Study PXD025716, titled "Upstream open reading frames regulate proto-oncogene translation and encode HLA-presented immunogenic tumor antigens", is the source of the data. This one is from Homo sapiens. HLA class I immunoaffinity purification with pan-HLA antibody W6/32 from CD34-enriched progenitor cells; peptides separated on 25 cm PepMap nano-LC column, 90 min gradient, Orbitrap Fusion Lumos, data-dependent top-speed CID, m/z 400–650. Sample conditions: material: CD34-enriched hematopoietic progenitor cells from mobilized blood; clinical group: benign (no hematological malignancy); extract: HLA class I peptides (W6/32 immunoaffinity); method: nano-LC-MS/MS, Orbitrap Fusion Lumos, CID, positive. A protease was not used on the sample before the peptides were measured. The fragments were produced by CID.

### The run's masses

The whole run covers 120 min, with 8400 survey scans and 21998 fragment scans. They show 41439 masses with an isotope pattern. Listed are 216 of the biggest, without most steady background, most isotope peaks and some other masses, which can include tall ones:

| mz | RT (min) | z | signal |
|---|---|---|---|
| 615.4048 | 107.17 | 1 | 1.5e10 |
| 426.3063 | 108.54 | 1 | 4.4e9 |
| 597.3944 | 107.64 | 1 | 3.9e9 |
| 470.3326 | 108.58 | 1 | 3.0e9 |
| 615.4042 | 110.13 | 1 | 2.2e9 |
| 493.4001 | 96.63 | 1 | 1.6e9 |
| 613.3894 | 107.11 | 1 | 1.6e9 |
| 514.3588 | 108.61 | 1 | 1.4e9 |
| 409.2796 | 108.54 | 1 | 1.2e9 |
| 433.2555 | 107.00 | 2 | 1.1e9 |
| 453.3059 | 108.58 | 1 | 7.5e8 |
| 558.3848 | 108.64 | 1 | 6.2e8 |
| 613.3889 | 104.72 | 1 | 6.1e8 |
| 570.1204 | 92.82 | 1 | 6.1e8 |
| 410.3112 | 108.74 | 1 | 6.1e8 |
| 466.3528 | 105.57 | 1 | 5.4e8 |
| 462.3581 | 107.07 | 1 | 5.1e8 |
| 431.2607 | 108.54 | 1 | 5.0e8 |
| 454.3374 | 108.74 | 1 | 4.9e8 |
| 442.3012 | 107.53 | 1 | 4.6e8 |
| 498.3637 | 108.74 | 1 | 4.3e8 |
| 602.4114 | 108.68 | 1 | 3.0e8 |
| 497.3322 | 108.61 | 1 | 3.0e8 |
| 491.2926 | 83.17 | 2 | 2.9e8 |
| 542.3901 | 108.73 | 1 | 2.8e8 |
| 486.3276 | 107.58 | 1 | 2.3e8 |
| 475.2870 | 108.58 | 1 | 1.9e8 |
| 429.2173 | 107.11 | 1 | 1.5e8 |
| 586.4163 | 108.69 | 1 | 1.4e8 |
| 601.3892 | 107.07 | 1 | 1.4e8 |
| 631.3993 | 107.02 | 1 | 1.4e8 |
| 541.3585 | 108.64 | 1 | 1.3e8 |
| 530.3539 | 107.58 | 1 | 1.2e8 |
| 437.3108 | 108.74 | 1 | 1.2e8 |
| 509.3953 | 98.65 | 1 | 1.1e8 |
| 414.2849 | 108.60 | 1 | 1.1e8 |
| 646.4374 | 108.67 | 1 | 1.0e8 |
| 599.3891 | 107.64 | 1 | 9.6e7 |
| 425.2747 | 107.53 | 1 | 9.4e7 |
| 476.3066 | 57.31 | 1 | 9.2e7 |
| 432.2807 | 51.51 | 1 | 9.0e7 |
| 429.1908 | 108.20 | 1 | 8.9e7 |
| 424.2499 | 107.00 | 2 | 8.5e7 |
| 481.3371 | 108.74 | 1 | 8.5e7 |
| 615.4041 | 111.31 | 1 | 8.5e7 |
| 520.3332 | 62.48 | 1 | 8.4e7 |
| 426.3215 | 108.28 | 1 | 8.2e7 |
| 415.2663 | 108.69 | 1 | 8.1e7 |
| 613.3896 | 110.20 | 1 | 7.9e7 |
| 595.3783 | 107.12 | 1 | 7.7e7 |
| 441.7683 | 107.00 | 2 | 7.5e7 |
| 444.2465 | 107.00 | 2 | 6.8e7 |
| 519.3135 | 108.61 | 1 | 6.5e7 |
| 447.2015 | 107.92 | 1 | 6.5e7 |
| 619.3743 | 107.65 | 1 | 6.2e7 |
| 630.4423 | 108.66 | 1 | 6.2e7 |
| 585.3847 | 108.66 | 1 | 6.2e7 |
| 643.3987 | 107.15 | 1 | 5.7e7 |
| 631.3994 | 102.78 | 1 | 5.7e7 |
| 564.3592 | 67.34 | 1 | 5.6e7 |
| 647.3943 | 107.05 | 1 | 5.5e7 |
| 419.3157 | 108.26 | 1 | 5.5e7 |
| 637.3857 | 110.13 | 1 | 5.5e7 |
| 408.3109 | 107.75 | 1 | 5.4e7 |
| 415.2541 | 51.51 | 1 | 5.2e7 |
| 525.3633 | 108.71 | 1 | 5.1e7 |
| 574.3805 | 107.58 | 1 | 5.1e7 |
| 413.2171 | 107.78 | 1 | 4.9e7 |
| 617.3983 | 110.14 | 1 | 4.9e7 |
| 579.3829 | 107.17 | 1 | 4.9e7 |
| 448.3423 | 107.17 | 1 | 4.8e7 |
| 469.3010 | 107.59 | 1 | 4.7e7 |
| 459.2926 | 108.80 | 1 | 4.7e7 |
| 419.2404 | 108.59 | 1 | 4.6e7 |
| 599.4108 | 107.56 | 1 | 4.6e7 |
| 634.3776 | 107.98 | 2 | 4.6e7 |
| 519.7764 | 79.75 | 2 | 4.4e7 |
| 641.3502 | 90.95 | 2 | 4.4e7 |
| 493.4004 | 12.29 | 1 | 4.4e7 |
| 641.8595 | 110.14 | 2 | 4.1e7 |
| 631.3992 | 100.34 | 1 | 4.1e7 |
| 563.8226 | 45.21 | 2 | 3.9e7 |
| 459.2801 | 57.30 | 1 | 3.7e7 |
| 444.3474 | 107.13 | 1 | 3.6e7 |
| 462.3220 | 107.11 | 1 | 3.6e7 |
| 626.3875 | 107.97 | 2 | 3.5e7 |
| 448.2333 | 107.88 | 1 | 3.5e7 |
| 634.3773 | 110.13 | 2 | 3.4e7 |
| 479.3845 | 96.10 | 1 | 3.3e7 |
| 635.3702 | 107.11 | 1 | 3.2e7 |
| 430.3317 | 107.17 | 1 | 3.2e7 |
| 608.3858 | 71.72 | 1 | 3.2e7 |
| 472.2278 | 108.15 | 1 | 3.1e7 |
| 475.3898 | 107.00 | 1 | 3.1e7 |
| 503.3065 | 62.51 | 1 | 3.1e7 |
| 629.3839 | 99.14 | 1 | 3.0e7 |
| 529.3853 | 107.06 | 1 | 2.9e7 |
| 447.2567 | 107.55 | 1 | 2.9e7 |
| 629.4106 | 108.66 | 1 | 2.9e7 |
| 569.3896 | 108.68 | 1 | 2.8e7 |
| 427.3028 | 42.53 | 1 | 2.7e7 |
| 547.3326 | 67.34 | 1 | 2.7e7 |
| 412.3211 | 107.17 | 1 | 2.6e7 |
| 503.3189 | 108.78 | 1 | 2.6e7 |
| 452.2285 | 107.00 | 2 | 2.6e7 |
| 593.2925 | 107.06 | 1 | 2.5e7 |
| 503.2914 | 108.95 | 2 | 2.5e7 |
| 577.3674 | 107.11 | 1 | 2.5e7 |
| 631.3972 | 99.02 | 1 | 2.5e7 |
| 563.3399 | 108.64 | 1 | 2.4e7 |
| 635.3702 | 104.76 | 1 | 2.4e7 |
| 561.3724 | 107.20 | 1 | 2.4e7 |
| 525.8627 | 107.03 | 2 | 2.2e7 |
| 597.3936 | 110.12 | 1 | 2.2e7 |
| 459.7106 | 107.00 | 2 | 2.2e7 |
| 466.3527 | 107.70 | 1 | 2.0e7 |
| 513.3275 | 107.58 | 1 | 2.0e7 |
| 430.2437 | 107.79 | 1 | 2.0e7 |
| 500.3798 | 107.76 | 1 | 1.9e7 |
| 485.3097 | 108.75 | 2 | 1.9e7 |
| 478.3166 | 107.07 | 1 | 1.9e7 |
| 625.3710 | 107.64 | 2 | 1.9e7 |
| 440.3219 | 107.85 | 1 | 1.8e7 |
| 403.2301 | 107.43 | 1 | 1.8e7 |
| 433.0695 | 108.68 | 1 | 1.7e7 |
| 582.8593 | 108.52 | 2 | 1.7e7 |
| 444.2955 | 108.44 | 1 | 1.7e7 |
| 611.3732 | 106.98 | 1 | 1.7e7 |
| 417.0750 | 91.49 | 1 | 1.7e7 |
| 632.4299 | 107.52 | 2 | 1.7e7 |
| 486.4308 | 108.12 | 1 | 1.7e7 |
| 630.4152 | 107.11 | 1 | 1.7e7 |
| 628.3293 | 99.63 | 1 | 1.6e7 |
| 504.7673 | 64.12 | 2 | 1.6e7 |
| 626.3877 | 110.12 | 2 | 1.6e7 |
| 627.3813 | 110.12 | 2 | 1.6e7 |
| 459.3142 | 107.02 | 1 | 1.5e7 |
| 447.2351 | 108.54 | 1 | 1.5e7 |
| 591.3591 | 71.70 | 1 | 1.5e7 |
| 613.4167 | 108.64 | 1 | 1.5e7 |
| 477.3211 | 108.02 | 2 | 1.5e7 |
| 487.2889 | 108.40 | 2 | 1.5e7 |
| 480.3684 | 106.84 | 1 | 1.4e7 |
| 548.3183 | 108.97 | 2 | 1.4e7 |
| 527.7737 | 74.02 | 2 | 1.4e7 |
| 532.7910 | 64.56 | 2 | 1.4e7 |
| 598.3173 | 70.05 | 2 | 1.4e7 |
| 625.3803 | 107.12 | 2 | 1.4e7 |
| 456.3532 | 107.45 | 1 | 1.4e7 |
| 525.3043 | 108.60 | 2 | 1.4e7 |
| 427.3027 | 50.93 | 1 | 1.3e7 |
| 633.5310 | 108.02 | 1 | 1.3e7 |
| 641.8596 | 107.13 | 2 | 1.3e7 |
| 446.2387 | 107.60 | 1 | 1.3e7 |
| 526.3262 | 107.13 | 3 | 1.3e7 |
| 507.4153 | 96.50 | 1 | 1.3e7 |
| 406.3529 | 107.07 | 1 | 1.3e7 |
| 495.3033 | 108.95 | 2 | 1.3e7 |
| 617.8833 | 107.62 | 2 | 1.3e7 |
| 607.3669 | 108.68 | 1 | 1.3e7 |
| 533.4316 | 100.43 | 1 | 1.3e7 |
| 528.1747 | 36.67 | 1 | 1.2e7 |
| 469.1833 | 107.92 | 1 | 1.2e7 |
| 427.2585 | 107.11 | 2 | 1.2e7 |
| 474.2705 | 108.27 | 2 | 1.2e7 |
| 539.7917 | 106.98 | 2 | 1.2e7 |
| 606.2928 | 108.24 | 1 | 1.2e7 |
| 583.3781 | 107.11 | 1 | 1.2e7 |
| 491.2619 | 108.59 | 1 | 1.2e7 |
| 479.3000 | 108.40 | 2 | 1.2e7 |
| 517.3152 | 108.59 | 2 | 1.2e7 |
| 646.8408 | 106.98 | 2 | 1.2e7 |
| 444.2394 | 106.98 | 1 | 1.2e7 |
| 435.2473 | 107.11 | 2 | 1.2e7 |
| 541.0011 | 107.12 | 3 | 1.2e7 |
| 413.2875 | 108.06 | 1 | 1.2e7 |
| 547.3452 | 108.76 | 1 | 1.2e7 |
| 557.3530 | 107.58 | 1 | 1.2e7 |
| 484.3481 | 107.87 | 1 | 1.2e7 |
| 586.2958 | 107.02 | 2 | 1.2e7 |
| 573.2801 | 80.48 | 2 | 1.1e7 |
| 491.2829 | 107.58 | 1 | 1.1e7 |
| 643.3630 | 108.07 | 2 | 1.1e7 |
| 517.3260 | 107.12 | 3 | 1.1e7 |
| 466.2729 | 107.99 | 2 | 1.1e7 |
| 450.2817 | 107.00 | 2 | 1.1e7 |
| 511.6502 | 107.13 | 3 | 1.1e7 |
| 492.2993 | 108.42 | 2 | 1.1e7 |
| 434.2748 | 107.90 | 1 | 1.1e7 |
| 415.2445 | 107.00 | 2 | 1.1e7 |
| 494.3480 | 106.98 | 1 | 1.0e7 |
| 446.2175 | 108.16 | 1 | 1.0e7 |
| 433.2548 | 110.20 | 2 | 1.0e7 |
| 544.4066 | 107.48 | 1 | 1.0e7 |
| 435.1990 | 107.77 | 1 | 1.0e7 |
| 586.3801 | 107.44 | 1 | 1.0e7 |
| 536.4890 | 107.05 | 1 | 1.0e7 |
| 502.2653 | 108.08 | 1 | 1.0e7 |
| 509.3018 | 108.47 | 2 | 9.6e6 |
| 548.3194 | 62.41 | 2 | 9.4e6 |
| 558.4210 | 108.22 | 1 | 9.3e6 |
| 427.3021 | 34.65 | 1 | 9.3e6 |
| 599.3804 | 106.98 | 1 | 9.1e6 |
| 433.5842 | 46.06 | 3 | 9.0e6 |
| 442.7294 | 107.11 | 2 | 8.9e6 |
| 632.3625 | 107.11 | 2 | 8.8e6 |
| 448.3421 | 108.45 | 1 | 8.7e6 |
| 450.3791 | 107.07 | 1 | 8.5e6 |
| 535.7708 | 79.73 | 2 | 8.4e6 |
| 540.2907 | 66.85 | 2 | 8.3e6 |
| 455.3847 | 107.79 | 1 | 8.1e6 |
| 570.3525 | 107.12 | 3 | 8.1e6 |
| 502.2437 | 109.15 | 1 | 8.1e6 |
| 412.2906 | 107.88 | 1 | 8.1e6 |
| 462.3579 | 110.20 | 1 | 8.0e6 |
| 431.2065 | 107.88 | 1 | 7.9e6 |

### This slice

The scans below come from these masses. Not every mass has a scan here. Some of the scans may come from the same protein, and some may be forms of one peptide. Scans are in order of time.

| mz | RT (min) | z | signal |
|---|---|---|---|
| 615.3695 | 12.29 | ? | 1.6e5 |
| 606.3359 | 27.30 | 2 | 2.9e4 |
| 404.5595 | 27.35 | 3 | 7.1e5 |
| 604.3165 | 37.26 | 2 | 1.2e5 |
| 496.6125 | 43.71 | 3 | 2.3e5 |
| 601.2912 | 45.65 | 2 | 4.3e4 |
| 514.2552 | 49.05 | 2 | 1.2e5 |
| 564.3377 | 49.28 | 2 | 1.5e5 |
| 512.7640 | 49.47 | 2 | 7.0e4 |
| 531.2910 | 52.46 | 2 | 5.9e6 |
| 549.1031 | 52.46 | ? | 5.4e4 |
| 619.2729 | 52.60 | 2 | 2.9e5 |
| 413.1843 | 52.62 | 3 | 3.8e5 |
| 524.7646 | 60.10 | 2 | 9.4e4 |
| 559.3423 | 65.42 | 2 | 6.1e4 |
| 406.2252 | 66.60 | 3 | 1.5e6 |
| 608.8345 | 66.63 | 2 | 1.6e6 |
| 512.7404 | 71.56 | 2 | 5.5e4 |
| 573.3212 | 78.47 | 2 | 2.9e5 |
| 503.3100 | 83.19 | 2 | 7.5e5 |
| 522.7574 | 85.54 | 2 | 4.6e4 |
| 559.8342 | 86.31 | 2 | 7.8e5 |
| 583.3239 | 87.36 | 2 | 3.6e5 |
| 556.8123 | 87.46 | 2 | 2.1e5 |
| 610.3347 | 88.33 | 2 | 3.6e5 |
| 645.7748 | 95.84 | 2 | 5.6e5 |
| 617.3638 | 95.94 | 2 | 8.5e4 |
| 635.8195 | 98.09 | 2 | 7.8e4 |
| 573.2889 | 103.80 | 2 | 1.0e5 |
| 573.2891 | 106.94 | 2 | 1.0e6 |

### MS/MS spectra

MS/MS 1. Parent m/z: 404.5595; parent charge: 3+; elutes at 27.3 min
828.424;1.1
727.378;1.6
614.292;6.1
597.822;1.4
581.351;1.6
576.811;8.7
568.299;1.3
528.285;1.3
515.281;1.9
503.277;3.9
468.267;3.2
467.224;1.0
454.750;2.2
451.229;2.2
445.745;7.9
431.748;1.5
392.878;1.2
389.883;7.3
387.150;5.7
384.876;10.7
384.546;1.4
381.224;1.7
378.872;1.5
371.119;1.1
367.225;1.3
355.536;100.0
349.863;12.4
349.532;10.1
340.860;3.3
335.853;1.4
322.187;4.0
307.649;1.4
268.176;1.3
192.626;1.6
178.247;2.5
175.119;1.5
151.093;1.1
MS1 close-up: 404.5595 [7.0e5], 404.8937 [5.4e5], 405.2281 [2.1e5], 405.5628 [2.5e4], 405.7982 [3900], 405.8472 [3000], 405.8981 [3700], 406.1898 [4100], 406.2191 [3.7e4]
Proposed peptide: RARTIYERF
Assignment confidence: high, 99%
Lower-ranked matches: none in contention
Source protein: Crooked neck-like protein 1 (CRNKL1, Q9BZJ0)
Identified fragments:
  192.626 b(3)(2+)
  307.649 y(4)(2+)
  322.187 y(2)
  381.224 b(6)(2+)
  445.745 b(7)(2+)
  451.229 y(3)
  468.267 b(4)-NH3
  515.281 b(8)-NH3(2+)
  528.285 y(8)(2+)
  581.351 b(5)-NH3
  614.292 y(4)
  727.378 y(5)
  828.424 y(6)

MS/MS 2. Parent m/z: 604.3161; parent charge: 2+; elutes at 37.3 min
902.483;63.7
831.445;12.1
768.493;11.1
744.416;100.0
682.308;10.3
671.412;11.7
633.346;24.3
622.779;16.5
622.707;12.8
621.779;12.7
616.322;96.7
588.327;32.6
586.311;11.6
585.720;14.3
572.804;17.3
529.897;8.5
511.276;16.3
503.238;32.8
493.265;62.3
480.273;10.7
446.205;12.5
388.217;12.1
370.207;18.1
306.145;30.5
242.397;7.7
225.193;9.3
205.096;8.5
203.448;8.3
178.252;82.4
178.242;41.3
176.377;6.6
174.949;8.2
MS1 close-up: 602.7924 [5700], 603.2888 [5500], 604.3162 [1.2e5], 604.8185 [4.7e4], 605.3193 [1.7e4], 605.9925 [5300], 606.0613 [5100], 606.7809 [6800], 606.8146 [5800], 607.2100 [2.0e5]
Proposed peptide: RTMNIKSATW
Assignment confidence: high, 99%
Lower-ranked matches: none in contention
Source protein: Hypoxia-inducible factor 1-alpha (HIF1A, Q16665)
Identified fragments:
  205.096 y(1)
  306.145 y(2)
  388.217 int. KSAT
  446.205 y(4)-H2O
  493.265 b(9)-H2O(2+)
  503.238 b(4)
  588.327 a(5)
  616.322 b(5)
  744.416 b(6)
  831.445 b(7)
  902.483 b(8)

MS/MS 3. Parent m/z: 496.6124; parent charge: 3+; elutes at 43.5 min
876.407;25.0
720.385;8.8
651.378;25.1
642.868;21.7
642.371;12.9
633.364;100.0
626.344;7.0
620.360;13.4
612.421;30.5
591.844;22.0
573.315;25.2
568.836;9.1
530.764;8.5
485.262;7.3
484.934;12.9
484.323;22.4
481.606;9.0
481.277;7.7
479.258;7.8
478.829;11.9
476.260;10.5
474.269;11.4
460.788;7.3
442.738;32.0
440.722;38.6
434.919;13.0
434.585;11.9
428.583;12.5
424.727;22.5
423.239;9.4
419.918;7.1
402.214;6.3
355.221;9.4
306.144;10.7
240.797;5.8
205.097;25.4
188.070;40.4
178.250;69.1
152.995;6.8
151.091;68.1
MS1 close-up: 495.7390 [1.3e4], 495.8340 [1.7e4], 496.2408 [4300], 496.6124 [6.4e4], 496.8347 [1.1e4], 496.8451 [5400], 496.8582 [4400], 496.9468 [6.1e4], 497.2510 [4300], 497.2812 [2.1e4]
Proposed peptide: RLLTKNNRWTW
Assignment confidence: fairly high, 90%
Lower-ranked matches: none in contention
Source protein: Aryl hydrocarbon receptor (AHR, P35869)
Identified fragments:
  205.097 y(1)
  306.144 y(2)
  355.221 b(6)-NH3(2+)
  484.323 b(4)
  591.844 b(9)(2+)
  612.421 b(5)
  633.364 b(10)-H2O(2+)
  642.371 b(10)(2+)
  876.407 y(6)

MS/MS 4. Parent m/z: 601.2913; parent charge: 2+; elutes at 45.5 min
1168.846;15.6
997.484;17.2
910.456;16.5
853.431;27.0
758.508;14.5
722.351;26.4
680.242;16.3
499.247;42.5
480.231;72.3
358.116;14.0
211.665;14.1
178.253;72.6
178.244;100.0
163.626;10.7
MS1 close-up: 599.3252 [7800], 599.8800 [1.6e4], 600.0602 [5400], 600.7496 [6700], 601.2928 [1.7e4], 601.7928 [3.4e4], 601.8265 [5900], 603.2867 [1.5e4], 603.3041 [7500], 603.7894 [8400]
Proposed peptide: RAHDPLYGSW
Assignment confidence: fairly high, 90%
Lower-ranked matches: none in contention
Source protein: Major facilitator superfamily domain-containing protein 10 (MFSD10, Q14728)
Identified fragments:
  480.231 b(4)
  499.247 b(9)(2+)
  722.351 y(6)
  853.431 b(7)
  910.456 b(8)
  997.484 b(9)

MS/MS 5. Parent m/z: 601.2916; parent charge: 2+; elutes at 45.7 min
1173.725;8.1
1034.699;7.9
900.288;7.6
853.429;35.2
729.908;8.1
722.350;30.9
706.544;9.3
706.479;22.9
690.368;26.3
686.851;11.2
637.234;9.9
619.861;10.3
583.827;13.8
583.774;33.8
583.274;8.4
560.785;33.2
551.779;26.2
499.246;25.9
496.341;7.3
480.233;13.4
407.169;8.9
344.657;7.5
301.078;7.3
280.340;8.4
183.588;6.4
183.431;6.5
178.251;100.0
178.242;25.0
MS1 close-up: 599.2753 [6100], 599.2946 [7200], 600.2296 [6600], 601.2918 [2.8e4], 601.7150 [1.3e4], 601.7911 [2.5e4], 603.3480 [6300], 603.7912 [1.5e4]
Same precursor as scan 4 and at about the same time. Recurring here: that scan's b(4), b(7), b(9)(2+) and y(6).
Proposed peptide: RAHDPLYGSW
Assignment confidence: fairly high, 90%
Lower-ranked matches: none in contention
Source protein: Major facilitator superfamily domain-containing protein 10 (MFSD10, Q14728)
Identified fragments:
  480.233 b(4)
  499.246 b(9)(2+)
  690.368 b(6)
  722.350 y(6)
  853.429 b(7)

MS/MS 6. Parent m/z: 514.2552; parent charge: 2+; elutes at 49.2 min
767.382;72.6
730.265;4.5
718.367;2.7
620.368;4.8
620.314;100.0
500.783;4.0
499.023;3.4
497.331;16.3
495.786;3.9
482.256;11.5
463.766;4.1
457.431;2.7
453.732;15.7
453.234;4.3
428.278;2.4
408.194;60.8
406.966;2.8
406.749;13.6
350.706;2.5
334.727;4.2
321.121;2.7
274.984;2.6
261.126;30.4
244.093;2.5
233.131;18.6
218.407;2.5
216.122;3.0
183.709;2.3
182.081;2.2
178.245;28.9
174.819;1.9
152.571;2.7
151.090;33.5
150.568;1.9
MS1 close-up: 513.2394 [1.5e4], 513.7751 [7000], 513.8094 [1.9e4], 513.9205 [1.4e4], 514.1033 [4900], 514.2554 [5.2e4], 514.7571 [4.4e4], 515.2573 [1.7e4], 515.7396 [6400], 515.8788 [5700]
Proposed peptide: M(ox)IFPGRAGY
Assignment confidence: high, 99%
Lower-ranked matches: none in contention
Source protein: Zinc finger protein 646 (ZNF646, O15015)
Identified fragments:
  182.081 y(1)
  233.131 a(2)
  261.126 b(2)
  408.194 b(3)
  482.256 p-CH4SO(2+)
  620.314 y(6)
  718.367 b(6)
  767.382 y(7)

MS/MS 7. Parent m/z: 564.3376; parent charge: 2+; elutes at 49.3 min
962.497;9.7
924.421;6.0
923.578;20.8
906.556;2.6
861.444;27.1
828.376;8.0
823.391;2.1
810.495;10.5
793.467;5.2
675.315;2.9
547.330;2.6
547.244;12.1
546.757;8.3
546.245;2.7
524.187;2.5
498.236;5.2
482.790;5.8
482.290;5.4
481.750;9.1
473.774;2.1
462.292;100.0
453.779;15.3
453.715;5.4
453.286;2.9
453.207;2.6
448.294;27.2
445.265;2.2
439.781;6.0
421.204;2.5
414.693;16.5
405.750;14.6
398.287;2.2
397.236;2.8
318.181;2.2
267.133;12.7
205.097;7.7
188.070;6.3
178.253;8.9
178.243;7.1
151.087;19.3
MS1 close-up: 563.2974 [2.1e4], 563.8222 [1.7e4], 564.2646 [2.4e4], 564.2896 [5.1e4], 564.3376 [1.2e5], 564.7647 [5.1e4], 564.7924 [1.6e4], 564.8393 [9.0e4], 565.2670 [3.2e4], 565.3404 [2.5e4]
Proposed peptide: KIRLNNAIW
Assignment confidence: fairly high, 90%
Lower-ranked matches: none in contention
Source protein: MLX-interacting protein (MLXIP, Q9HAP2) (or a close relative)
Identified fragments:
  205.097 y(1)
  318.181 y(2)
  397.236 b(7)-NH3(2+)
  398.287 b(3)
  405.750 b(7)(2+)
  453.286 b(8)-H2O(2+)
  453.779 b(8)-NH3(2+)
  462.292 b(8)(2+)
  793.467 b(7)-NH3
  810.495 b(7)
  906.556 b(8)-NH3
  923.578 b(8)

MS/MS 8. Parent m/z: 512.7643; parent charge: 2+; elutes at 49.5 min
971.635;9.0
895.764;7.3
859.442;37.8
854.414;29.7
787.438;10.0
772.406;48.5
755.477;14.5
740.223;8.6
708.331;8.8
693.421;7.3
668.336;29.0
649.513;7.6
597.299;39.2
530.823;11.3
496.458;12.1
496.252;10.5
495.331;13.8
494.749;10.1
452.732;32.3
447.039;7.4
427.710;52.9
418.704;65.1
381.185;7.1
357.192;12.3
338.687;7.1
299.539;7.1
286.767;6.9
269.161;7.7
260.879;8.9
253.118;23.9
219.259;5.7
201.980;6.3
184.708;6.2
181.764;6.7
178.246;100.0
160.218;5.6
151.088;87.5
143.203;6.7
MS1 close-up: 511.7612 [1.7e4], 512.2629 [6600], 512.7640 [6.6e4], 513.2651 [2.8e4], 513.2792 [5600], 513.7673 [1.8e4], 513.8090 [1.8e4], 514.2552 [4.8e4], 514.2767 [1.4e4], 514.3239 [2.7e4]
Proposed peptide: AVWATSRSF
Assignment confidence: high, 99%
Lower-ranked matches: none in contention
Source protein: Major facilitator superfamily domain-containing protein 10 (MFSD10, Q14728)
Identified fragments:
  253.118 y(2)
  357.192 b(3)
  418.704 y(7)-H2O(2+)
  427.710 y(7)(2+)
  496.252 y(4)
  597.299 y(5)
  668.336 y(6)
  772.406 b(7)
  854.414 y(7)
  859.442 b(8)

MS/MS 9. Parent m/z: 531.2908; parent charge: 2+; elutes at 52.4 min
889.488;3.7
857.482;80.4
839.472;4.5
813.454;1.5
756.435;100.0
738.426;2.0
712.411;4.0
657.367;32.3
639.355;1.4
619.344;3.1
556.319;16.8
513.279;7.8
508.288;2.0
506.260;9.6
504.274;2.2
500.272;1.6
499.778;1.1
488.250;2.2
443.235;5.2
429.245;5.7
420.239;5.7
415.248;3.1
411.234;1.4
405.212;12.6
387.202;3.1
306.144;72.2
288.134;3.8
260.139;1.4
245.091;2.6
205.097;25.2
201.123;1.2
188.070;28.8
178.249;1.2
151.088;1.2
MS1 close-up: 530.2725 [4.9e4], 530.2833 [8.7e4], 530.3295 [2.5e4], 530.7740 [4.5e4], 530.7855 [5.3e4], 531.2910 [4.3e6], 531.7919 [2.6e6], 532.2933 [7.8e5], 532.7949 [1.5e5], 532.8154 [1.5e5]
Proposed peptide: ATNRITVTW
Assignment confidence: high, 99%
Lower-ranked matches: none in contention
Source protein: E3 SUMO-protein ligase PIAS4 (PIAS4, Q8N2W9)
Identified fragments:
  201.123 int. TV
  205.097 y(1)
  288.134 y(2)-H2O
  306.144 y(2)
  387.202 y(3)-H2O
  405.212 y(3)
  420.239 b(8)-H2O(2+)
  429.245 b(8)(2+)
  443.235 b(4)
  488.250 y(4)-H2O
  506.260 y(4)
  556.319 b(5)
  619.344 y(5)
  639.355 b(6)-H2O
  657.367 b(6)
  738.426 b(7)-H2O
  756.435 b(7)
  839.472 b(8)-H2O
  857.482 b(8)
  889.488 y(7)

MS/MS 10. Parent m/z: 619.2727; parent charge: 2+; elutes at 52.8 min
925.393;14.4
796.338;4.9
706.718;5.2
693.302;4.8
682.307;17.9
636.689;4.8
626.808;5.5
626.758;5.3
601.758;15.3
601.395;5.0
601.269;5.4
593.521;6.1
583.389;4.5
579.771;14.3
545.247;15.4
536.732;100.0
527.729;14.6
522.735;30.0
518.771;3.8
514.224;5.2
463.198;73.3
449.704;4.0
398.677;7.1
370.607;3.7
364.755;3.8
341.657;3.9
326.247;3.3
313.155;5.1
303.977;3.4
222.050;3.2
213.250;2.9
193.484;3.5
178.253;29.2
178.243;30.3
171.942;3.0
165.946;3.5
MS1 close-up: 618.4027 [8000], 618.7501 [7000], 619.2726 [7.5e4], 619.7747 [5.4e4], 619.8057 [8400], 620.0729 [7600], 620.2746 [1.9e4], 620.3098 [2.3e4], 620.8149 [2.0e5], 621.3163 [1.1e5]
Proposed peptide: RSWDHNEFF
Assignment confidence: high, 99%
Lower-ranked matches: none in contention
Source protein: Lysine-specific histone demethylase 2 (KDM1B, Q8NB78)
Identified fragments:
  313.155 y(2)
  341.657 b(5)(2+)
  398.677 b(6)(2+)
  463.198 b(7)(2+)
  527.729 b(8)-H2O(2+)
  536.732 b(8)(2+)
  545.247 b(4)
  682.307 b(5)
  693.302 y(5)
  796.338 b(6)
  925.393 b(7)

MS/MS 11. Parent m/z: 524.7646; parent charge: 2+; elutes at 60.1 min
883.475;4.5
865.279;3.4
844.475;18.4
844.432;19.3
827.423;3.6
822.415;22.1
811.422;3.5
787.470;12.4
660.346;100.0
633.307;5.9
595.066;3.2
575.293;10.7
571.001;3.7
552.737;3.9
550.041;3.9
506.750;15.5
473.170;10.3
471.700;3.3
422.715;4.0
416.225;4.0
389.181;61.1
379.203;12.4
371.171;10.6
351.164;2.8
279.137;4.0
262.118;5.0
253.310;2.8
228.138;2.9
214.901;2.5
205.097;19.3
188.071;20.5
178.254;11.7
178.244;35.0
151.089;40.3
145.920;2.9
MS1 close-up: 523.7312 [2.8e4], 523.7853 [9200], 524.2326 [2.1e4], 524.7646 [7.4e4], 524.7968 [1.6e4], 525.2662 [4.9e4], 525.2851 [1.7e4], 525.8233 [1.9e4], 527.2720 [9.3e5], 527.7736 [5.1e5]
Proposed peptide: GTRTPFPSW
Assignment confidence: high, 98%
Lower-ranked matches: none in contention
Source protein: Protection of telomeres protein 1 (POT1, Q9NUX5)
Identified fragments:
  205.097 y(1)
  371.171 y(3)-H2O
  379.203 b(7)(2+)
  389.181 y(3)
  416.225 b(4)
  422.715 b(8)(2+)
  633.307 y(5)
  660.346 b(6)
  844.432 b(8)

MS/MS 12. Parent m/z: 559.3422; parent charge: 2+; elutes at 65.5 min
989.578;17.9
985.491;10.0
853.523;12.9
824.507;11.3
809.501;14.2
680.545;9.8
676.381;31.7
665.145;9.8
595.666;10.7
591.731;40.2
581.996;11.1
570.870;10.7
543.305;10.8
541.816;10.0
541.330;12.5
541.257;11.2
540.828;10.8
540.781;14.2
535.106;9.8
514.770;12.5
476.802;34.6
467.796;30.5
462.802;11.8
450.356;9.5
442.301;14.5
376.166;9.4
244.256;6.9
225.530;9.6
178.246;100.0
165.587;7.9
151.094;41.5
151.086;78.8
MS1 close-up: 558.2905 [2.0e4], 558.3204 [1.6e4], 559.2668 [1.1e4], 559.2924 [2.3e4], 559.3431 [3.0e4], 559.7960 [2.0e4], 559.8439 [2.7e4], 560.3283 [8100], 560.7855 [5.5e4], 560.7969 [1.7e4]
Proposed peptide: KTIVPWKVF
Assignment confidence: high, 99%
Lower-ranked matches: none in contention
Source protein: E3 ubiquitin-protein ligase CBL-B (CBLB, Q13191)
Identified fragments:
  442.301 b(4)
  467.796 b(8)-H2O(2+)
  476.802 b(8)(2+)
  676.381 y(5)
  853.523 b(7)
  989.578 y(8)

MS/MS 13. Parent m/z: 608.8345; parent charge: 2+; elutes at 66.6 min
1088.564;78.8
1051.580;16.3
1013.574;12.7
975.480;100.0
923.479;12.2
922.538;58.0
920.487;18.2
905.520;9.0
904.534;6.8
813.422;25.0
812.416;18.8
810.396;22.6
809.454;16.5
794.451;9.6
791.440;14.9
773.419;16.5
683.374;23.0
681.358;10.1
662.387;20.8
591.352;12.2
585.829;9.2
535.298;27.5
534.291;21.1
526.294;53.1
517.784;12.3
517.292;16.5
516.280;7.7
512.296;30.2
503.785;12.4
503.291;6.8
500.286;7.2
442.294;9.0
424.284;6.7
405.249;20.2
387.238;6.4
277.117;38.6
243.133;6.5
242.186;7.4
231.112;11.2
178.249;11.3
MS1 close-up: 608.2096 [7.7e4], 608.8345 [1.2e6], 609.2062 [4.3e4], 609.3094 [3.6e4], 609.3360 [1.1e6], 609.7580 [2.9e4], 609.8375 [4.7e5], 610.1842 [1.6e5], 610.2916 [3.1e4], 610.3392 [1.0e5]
Proposed peptide: KLYEKFLEF
Assignment confidence: high, 99%
Lower-ranked matches: none in contention
Source protein: Crooked neck-like protein 1 (CRNKL1, Q9BZJ0)
Identified fragments:
  242.186 b(2)
  243.133 int. LE
  277.117 y(2)-H2O
  387.238 b(3)-H2O
  405.249 b(3)
  516.280 b(4)-H2O
  517.292 b(8)-H2O(2+)
  517.784 b(8)-NH3(2+)
  526.294 b(8)(2+)
  534.291 b(4)
  662.387 b(5)
  683.374 y(5)
  791.440 b(6)-H2O
  809.454 b(6)
  812.416 y(6)
  904.534 b(7)-H2O
  922.538 b(7)
  975.480 y(7)
  1051.580 b(8)
  1088.564 y(8)

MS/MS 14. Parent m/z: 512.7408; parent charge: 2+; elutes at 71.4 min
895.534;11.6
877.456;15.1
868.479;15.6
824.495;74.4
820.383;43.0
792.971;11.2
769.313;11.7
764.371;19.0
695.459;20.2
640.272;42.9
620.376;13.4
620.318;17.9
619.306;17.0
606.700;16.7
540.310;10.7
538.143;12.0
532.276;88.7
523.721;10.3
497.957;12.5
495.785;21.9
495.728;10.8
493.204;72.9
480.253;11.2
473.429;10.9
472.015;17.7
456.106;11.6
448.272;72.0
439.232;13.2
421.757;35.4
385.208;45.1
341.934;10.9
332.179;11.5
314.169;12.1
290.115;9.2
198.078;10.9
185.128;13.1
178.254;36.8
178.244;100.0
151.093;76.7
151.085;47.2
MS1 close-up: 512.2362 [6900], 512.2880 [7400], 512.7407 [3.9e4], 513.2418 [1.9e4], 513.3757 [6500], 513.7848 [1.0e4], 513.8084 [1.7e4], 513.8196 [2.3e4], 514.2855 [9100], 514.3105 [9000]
Proposed peptide: LAAEFSSNW
Assignment confidence: high, 99%
Lower-ranked matches: none in contention
Source protein: SUN domain-containing protein 2 (SUN2, Q9UH99)
Identified fragments:
  185.128 b(2)
  385.208 b(4)
  493.204 y(4)
  532.276 b(5)
  619.306 b(6)
  640.272 y(5)
  769.313 y(6)
  820.383 b(8)

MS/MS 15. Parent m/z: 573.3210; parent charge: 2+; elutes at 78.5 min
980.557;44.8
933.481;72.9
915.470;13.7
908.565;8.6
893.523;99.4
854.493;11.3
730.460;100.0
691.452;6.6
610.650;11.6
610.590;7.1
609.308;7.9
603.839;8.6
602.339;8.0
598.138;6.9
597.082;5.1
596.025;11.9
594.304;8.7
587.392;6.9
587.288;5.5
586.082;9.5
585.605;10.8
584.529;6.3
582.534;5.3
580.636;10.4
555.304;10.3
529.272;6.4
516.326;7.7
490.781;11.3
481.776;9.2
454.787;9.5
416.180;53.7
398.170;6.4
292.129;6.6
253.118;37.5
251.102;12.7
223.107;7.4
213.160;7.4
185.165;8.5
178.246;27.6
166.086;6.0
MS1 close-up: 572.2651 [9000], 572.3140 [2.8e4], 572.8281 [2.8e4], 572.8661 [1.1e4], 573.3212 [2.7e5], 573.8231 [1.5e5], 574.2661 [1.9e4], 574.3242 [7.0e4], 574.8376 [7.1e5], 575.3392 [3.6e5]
Proposed peptide: VIFRTLYSF
Assignment confidence: high, 99%
Lower-ranked matches: none in contention
Source protein: Regulator of nonsense transcripts 2 (UPF2, Q9HAU5)
Identified fragments:
  166.086 y(1)
  185.165 a(2)
  213.160 b(2)
  223.107 int. YS-CO
  251.102 int. YS
  253.118 y(2)
  398.170 y(3)-H2O
  416.180 y(3)
  481.776 b(8)-H2O(2+)
  490.781 b(8)(2+)
  516.326 b(4)
  730.460 b(6)
  893.523 b(7)
  915.470 y(7)-H2O
  933.481 y(7)
  980.557 b(8)

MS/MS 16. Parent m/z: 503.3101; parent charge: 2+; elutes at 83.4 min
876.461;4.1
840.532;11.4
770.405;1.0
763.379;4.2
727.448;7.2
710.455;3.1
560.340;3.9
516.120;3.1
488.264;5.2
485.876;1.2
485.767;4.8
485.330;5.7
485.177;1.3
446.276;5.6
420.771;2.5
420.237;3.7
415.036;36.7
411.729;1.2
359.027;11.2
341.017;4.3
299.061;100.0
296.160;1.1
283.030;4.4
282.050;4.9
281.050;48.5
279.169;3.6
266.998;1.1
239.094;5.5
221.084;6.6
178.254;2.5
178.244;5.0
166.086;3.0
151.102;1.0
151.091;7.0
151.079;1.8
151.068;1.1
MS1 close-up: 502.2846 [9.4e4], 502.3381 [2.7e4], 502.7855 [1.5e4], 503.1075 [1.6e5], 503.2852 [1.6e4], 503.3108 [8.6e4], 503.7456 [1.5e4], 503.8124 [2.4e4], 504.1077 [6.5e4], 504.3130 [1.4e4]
Proposed peptide: KAFVPAILF
Assignment confidence: fairly high, 90%
Lower-ranked matches: none in contention
Source protein: Regulator of nonsense transcripts 2 (UPF2, Q9HAU5)
Identified fragments:
  166.086 y(1)
  279.169 y(2)
  420.771 b(8)(2+)
  446.276 b(4)
  560.340 y(5)
  727.448 b(7)
  840.532 b(8)

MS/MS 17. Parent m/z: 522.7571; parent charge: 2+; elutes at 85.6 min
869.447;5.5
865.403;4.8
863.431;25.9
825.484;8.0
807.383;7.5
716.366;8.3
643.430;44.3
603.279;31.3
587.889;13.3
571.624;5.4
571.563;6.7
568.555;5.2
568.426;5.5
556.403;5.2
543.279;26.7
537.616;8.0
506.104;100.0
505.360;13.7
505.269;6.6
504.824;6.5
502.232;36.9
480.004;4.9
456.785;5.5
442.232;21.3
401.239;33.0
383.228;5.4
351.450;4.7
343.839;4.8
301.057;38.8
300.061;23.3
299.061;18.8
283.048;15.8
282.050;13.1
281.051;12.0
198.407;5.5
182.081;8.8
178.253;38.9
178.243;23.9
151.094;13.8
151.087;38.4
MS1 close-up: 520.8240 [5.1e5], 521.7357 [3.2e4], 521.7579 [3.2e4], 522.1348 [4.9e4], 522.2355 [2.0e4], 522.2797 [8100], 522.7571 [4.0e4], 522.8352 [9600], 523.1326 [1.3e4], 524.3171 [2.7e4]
Proposed peptide: VAEMATLFY
Assignment confidence: high, 99%
Lower-ranked matches: none in contention
Source protein: Peroxisomal N(1)-acetyl-spermine/spermidine oxidase (PAOX, Q6QHF9)
Identified fragments:
  182.081 y(1)
  442.232 y(3)
  502.232 b(5)
  543.279 y(4)
  603.279 b(6)
  716.366 b(7)
  863.431 b(8)

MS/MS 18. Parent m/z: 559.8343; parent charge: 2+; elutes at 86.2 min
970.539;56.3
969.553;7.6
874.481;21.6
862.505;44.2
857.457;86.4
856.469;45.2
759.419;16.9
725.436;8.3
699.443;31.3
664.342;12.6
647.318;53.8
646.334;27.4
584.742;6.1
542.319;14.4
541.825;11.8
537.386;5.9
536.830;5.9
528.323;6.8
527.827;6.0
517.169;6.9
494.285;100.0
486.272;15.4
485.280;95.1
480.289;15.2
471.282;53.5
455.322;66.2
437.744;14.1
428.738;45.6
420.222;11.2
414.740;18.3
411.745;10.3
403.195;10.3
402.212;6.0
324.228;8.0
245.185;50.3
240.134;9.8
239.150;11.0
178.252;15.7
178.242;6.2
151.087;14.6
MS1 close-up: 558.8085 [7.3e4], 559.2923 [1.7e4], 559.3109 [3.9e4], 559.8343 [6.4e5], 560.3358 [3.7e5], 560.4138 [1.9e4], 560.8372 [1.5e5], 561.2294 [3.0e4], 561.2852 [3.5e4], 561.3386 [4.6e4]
Proposed peptide: QKYPFPILI
Assignment confidence: high, 99%
Lower-ranked matches: none in contention
Source protein: Integrator complex subunit 7 (INTS7, Q9NVH2)
Identified fragments:
  239.150 b(2)-H2O
  240.134 b(2)-NH3
  245.185 y(2)
  324.228 int. PIL
  402.212 b(3)-H2O
  403.195 b(3)-NH3
  420.222 b(3)
  428.738 b(7)-H2O(2+)
  437.744 b(7)(2+)
  455.322 y(4)
  485.280 b(8)-H2O(2+)
  494.285 b(8)(2+)
  646.334 b(5)-H2O
  647.318 b(5)-NH3
  664.342 b(5)
  699.443 y(6)
  856.469 b(7)-H2O
  857.457 b(7)-NH3
  862.505 y(7)
  874.481 b(7)
  969.553 b(8)-H2O
  970.539 b(8)-NH3

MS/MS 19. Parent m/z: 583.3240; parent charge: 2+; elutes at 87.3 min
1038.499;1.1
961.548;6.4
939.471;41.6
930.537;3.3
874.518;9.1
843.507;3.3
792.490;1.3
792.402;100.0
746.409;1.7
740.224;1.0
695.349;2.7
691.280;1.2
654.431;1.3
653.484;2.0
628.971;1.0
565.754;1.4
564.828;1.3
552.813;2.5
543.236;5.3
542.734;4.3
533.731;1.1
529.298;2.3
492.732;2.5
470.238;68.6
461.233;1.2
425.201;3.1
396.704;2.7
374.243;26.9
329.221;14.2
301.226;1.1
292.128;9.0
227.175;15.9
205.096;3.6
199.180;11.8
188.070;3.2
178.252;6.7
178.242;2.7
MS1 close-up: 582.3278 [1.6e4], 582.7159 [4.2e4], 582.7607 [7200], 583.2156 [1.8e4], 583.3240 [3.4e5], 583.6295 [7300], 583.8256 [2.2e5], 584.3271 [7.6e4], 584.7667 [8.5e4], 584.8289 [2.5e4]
Proposed peptide: LLFPGKAFSW
Assignment confidence: high, 99%
Lower-ranked matches: none in contention
Source protein: Sodium-coupled neutral amino acid transporter 5 (SLC38A5, Q8WUX1)
Identified fragments:
  199.180 a(2)
  205.096 y(1)
  227.175 b(2)
  292.128 y(2)
  374.243 b(3)
  396.704 y(7)(2+)
  461.233 y(8)-H2O(2+)
  470.238 y(8)(2+)
  695.349 y(6)
  792.402 y(7)
  874.518 b(8)
  939.471 y(8)
  961.548 b(9)

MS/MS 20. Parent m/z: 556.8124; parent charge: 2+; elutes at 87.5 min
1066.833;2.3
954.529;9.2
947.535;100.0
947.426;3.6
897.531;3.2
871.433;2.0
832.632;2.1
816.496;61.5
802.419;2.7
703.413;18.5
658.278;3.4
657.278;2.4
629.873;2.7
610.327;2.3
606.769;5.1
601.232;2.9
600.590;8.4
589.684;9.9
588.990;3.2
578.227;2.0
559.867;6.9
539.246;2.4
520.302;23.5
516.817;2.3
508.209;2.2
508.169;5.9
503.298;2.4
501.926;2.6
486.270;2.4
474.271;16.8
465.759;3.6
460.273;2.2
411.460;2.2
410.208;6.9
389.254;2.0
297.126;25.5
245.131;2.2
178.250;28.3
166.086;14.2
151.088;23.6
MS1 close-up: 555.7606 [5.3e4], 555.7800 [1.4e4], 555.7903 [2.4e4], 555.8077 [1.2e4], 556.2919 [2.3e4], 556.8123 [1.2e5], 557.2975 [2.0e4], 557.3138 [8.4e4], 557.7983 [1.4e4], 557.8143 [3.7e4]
Proposed peptide: KIFNSILMF
Assignment confidence: high, 99%
Lower-ranked matches: none in contention
Source protein: Lethal(3)malignant brain tumor-like protein 3 (L3MBTL3, Q96JM7)
Identified fragments:
  166.086 y(1)
  245.131 int. LM
  297.126 y(2)
  389.254 b(3)
  410.208 y(3)
  465.759 b(8)-NH3(2+)
  474.271 b(8)(2+)
  486.270 b(4)-NH3
  503.298 b(4)
  610.327 y(5)
  703.413 b(6)
  816.496 b(7)
  871.433 y(7)
  947.535 b(8)

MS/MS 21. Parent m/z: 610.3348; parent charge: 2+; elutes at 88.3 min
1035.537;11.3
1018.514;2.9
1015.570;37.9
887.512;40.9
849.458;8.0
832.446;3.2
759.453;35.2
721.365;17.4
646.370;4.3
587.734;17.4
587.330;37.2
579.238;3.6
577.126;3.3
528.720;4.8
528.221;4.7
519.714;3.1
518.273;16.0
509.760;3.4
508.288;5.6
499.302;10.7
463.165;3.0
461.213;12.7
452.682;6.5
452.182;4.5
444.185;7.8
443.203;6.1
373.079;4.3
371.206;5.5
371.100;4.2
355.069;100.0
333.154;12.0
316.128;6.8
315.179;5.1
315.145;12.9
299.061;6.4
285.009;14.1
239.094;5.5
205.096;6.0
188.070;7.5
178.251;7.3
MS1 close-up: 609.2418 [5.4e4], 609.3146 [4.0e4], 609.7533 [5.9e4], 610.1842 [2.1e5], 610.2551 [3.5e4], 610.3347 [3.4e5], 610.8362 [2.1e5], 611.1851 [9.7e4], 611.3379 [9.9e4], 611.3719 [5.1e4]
Proposed peptide: ALWKFIQQW
Assignment confidence: high, 99%
Lower-ranked matches: none in contention
Source protein: Peflin (PEF1, Q9UBV8)
Identified fragments:
  205.096 y(1)
  315.145 y(2)-H2O
  315.179 int. WK
  316.128 y(2)-NH3
  333.154 y(2)
  371.206 b(3)
  443.203 y(3)-H2O
  444.185 y(3)-NH3
  461.213 y(3)
  499.302 b(4)
  508.288 b(8)(2+)
  509.760 y(7)-NH3(2+)
  518.273 y(7)(2+)
  646.370 b(5)
  721.365 y(5)
  759.453 b(6)
  849.458 y(6)
  887.512 b(7)
  1015.570 b(8)
  1018.514 y(7)-NH3
  1035.537 y(7)

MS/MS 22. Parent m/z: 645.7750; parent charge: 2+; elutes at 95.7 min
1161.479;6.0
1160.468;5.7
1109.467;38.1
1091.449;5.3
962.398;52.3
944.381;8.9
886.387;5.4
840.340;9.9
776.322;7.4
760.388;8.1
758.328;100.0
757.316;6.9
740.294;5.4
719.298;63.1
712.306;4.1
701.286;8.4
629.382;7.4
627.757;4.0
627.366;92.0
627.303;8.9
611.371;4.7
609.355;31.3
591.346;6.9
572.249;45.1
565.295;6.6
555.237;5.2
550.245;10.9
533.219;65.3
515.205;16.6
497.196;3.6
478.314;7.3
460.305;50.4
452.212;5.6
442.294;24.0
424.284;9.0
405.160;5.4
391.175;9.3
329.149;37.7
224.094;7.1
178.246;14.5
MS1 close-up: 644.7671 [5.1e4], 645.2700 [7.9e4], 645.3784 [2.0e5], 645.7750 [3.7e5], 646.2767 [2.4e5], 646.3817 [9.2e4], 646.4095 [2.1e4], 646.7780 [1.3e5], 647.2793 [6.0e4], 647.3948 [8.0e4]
Proposed peptide: TSDTQWGWFY
Assignment confidence: high, 99%
Lower-ranked matches: none in contention
Source protein: Protein mono-ADP-ribosyltransferase PARP11 (PARP11, Q9NR21)
Identified fragments:
  329.149 y(2)
  391.175 int. GWF
  405.160 b(4)
  515.205 b(5)-H2O
  533.219 b(5)
  572.249 y(4)
  701.286 b(6)-H2O
  719.298 b(6)
  758.328 y(5)
  776.322 b(7)
  886.387 y(6)
  944.381 b(8)-H2O
  962.398 b(8)
  1091.449 b(9)-H2O
  1109.467 b(9)

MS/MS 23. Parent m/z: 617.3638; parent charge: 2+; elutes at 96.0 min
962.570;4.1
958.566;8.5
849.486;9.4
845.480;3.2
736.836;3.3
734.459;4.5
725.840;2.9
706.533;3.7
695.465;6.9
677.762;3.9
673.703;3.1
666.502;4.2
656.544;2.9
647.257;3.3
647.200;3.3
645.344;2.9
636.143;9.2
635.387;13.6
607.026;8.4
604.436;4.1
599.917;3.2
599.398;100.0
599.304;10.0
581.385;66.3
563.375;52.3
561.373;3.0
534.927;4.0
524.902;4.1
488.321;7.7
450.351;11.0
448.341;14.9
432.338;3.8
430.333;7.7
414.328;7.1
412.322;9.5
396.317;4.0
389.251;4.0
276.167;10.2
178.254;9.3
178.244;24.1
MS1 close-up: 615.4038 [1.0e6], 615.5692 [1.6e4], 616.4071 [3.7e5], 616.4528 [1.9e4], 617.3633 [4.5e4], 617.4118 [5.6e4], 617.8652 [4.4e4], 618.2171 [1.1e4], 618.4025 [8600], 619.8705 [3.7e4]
Proposed peptide: ASLLDVFVLTR
Assignment confidence: fairly high, 90%
Lower-ranked matches: none in contention
Source protein: SUN domain-containing protein 2 (SUN2, Q9UH99)
Identified fragments:
  276.167 y(2)
  389.251 y(3)
  488.321 y(4)
  635.387 y(5)
  734.459 y(6)
  845.480 b(8)
  849.486 y(7)
  958.566 b(9)
  962.570 y(8)

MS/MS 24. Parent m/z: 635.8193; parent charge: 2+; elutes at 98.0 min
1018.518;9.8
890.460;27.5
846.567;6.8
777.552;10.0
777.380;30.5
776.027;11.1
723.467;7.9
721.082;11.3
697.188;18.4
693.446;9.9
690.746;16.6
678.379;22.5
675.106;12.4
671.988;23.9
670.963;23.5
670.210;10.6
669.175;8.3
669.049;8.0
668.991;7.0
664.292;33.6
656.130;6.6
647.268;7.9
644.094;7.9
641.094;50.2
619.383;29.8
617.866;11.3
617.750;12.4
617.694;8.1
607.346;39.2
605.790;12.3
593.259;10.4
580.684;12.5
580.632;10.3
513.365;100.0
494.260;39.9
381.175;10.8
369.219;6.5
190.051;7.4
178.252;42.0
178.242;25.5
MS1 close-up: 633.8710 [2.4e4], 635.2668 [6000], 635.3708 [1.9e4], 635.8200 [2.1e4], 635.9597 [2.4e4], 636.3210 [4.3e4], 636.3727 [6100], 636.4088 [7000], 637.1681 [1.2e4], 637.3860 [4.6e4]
Proposed peptide: NSDYLALLQAY
Assignment confidence: high, 99%
Lower-ranked matches: none in contention
Source protein: Putative ATP-dependent RNA helicase DHX57 (DHX57, Q6P158)
Identified fragments:
  381.175 y(3)
  494.260 y(4)
  593.259 b(5)
  607.346 y(5)
  647.268 b(6)-NH3
  664.292 b(6)
  678.379 y(6)
  777.380 b(7)
  890.460 b(8)
  1018.518 b(9)

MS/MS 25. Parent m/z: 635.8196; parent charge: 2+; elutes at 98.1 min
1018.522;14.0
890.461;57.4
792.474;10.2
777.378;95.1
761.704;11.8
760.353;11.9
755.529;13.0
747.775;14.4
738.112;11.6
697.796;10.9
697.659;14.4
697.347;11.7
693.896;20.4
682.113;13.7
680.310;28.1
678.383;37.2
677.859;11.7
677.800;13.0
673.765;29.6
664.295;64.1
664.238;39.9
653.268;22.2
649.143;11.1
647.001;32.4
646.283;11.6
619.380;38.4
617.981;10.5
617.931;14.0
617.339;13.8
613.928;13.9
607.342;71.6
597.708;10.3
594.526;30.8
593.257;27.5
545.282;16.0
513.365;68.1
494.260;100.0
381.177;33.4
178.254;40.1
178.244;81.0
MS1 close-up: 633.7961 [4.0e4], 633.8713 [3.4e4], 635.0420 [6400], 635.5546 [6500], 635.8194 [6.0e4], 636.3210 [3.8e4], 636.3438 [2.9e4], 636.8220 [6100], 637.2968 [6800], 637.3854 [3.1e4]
The same precursor as scan 24 and at about the same time. Shared peaks include that scan's b(6), b(7), b(8), b(9), y(3), y(4), y(5) and y(6).
Proposed peptide: NSDYLALLQAY
Assignment confidence: high, 99%
Lower-ranked matches: none in contention
Source protein: Putative ATP-dependent RNA helicase DHX57 (DHX57, Q6P158)
Identified fragments:
  381.177 y(3)
  494.260 y(4)
  593.257 b(5)
  607.342 y(5)
  646.283 b(6)-H2O
  664.295 b(6)
  678.383 y(6)
  760.353 b(7)-NH3
  777.378 b(7)
  890.461 b(8)
  1018.522 b(9)

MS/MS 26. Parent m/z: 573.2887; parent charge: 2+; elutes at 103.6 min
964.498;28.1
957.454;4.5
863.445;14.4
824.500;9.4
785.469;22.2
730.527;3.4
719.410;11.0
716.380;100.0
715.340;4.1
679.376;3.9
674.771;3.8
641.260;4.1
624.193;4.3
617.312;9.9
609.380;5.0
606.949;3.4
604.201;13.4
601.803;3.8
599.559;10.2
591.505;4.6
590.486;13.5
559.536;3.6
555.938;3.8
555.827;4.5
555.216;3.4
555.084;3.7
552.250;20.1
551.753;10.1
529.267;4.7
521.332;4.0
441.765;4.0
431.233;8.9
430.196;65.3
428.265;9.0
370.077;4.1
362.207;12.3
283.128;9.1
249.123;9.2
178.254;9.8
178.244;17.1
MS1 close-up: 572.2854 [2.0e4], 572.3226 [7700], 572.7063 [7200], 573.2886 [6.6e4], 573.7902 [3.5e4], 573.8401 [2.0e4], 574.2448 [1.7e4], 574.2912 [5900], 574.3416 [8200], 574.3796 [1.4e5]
Proposed peptide: AVLM(ox)WVFTY
Assignment confidence: high, 99%
Lower-ranked matches: none in contention
Source protein: Reticulon-4 (RTN4, Q9NQC3)
Identified fragments:
  249.123 int. FT
  283.128 y(2)
  430.196 y(3)
  431.233 b(4)
  529.267 y(4)
  617.312 b(5)
  715.340 y(5)
  716.380 b(6)
  863.445 b(7)
  957.454 y(7)-H2O
  964.498 b(8)
Probably mixed in: KIWPLFPVF, charge 2, m/z 573.84; its peaks: y(3) 362.207, b(3) 428.265, y(6) 719.410, b(6) 785.469

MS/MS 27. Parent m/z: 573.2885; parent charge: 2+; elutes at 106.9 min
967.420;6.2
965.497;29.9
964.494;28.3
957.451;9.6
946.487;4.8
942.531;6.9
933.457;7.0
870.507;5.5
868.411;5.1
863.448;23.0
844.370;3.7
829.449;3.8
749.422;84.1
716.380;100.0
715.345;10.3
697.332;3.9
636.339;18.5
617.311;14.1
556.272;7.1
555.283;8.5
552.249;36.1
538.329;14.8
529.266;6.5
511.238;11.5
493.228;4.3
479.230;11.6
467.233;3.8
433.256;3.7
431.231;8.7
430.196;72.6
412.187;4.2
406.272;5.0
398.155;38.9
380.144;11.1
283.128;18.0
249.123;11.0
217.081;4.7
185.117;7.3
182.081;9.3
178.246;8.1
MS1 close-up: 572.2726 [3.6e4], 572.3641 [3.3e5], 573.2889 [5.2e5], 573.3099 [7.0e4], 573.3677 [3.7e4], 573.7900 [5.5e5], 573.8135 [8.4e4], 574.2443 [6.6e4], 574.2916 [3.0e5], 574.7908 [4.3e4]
Same precursor as scan 26, but 3 min later. The peaks in common include scan 26's b(5), b(6), b(7), b(8), y(2), y(3), y(4) and y(5).
Proposed peptide: AVLM(ox)WVFTY
Assignment confidence: high, 99%
Lower-ranked matches: none in contention
Source protein: Reticulon-4 (RTN4, Q9NQC3)
Identified fragments:
  182.081 y(1)
  249.123 int. FT
  283.128 y(2)
  412.187 y(3)-H2O
  430.196 y(3)
  431.231 b(4)
  529.266 y(4)
  617.311 b(5)
  697.332 y(5)-H2O
  715.345 y(5)
  716.380 b(6)
  844.370 y(6)-H2O
  863.448 b(7)
  946.487 b(8)-H2O
  957.451 y(7)-H2O
  964.494 b(8)
Probably mixed in: FIDFLIDTY, charge 2, m/z 573.79; its peaks: y(3) 398.155, y(4) 511.238, b(5) 636.339, b(6) 749.422, b(8) 965.497

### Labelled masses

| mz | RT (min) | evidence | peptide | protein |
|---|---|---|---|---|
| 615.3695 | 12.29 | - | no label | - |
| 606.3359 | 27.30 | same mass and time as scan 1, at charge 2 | RARTIYERF | CRNKL1 |
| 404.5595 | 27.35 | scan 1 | RARTIYERF | CRNKL1 |
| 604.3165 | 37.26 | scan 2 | RTMNIKSATW | HIF1A |
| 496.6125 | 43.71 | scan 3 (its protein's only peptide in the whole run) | RLLTKNNRWTW | AHR (rests on one peptide) |
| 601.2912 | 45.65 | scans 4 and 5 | RAHDPLYGSW | MFSD10 |
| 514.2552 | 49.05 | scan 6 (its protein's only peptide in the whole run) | M(ox)IFPGRAGY | ZNF646 (rests on one peptide) |
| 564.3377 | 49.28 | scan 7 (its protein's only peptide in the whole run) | KIRLNNAIW | MLXIP (or a close relative) (rests on one peptide) |
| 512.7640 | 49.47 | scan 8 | AVWATSRSF | MFSD10 |
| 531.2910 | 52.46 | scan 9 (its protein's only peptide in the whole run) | ATNRITVTW | PIAS4 (rests on one peptide) |
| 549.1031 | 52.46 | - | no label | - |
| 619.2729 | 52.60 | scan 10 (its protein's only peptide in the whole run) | RSWDHNEFF | KDM1B (rests on one peptide) |
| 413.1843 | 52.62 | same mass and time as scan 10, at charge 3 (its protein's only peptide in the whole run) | RSWDHNEFF | KDM1B (rests on one peptide) |
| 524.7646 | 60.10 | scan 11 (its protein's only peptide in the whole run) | GTRTPFPSW | POT1 (rests on one peptide) |
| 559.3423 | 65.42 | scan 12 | KTIVPWKVF | CBLB |
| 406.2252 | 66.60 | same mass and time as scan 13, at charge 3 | KLYEKFLEF | CRNKL1 |
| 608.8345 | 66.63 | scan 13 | KLYEKFLEF | CRNKL1 |
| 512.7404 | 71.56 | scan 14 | LAAEFSSNW | SUN2 |
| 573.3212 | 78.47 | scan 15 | VIFRTLYSF | UPF2 |
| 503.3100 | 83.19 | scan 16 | KAFVPAILF | UPF2 |
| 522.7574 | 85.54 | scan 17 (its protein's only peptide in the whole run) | VAEMATLFY | PAOX (rests on one peptide) |
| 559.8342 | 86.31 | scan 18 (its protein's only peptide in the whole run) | QKYPFPILI | INTS7 (rests on one peptide) |
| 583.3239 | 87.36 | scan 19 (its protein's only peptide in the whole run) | LLFPGKAFSW | SLC38A5 (rests on one peptide) |
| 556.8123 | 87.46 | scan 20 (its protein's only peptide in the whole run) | KIFNSILMF | L3MBTL3 (rests on one peptide) |
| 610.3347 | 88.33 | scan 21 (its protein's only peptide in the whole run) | ALWKFIQQW | PEF1 (rests on one peptide) |
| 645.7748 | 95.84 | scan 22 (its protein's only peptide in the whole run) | TSDTQWGWFY | PARP11 (rests on one peptide) |
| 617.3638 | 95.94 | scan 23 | ASLLDVFVLTR | SUN2 |
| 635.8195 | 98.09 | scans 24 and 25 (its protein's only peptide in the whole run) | NSDYLALLQAY | DHX57 (rests on one peptide) |
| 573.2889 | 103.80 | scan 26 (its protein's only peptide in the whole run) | AVLM(ox)WVFTY | RTN4 (rests on one peptide) |
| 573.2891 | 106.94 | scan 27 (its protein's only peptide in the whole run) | AVLM(ox)WVFTY | RTN4 (rests on one peptide) |

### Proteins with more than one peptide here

- Scans 1 and 13: 2 peptides of Crooked neck-like protein 1 (CRNKL1, Q9BZJ0). These scans cover residues 361-369 and 627-635 of its 848 residues.
- Scans 4, 5 and 8: 2 peptides of Major facilitator superfamily domain-containing protein 10 (MFSD10, Q14728). These scans cover residues 55-64 and 132-140 of its 455 residues.
- Scans 14 and 23: 2 peptides of SUN domain-containing protein 2 (SUN2, Q9UH99). These scans cover residues 195-205 and 290-298 of its 717 residues.
- Scans 15 and 16: 2 peptides of Regulator of nonsense transcripts 2 (UPF2, Q9HAU5). These scans cover residues 475-483 and 888-896 of its 1272 residues.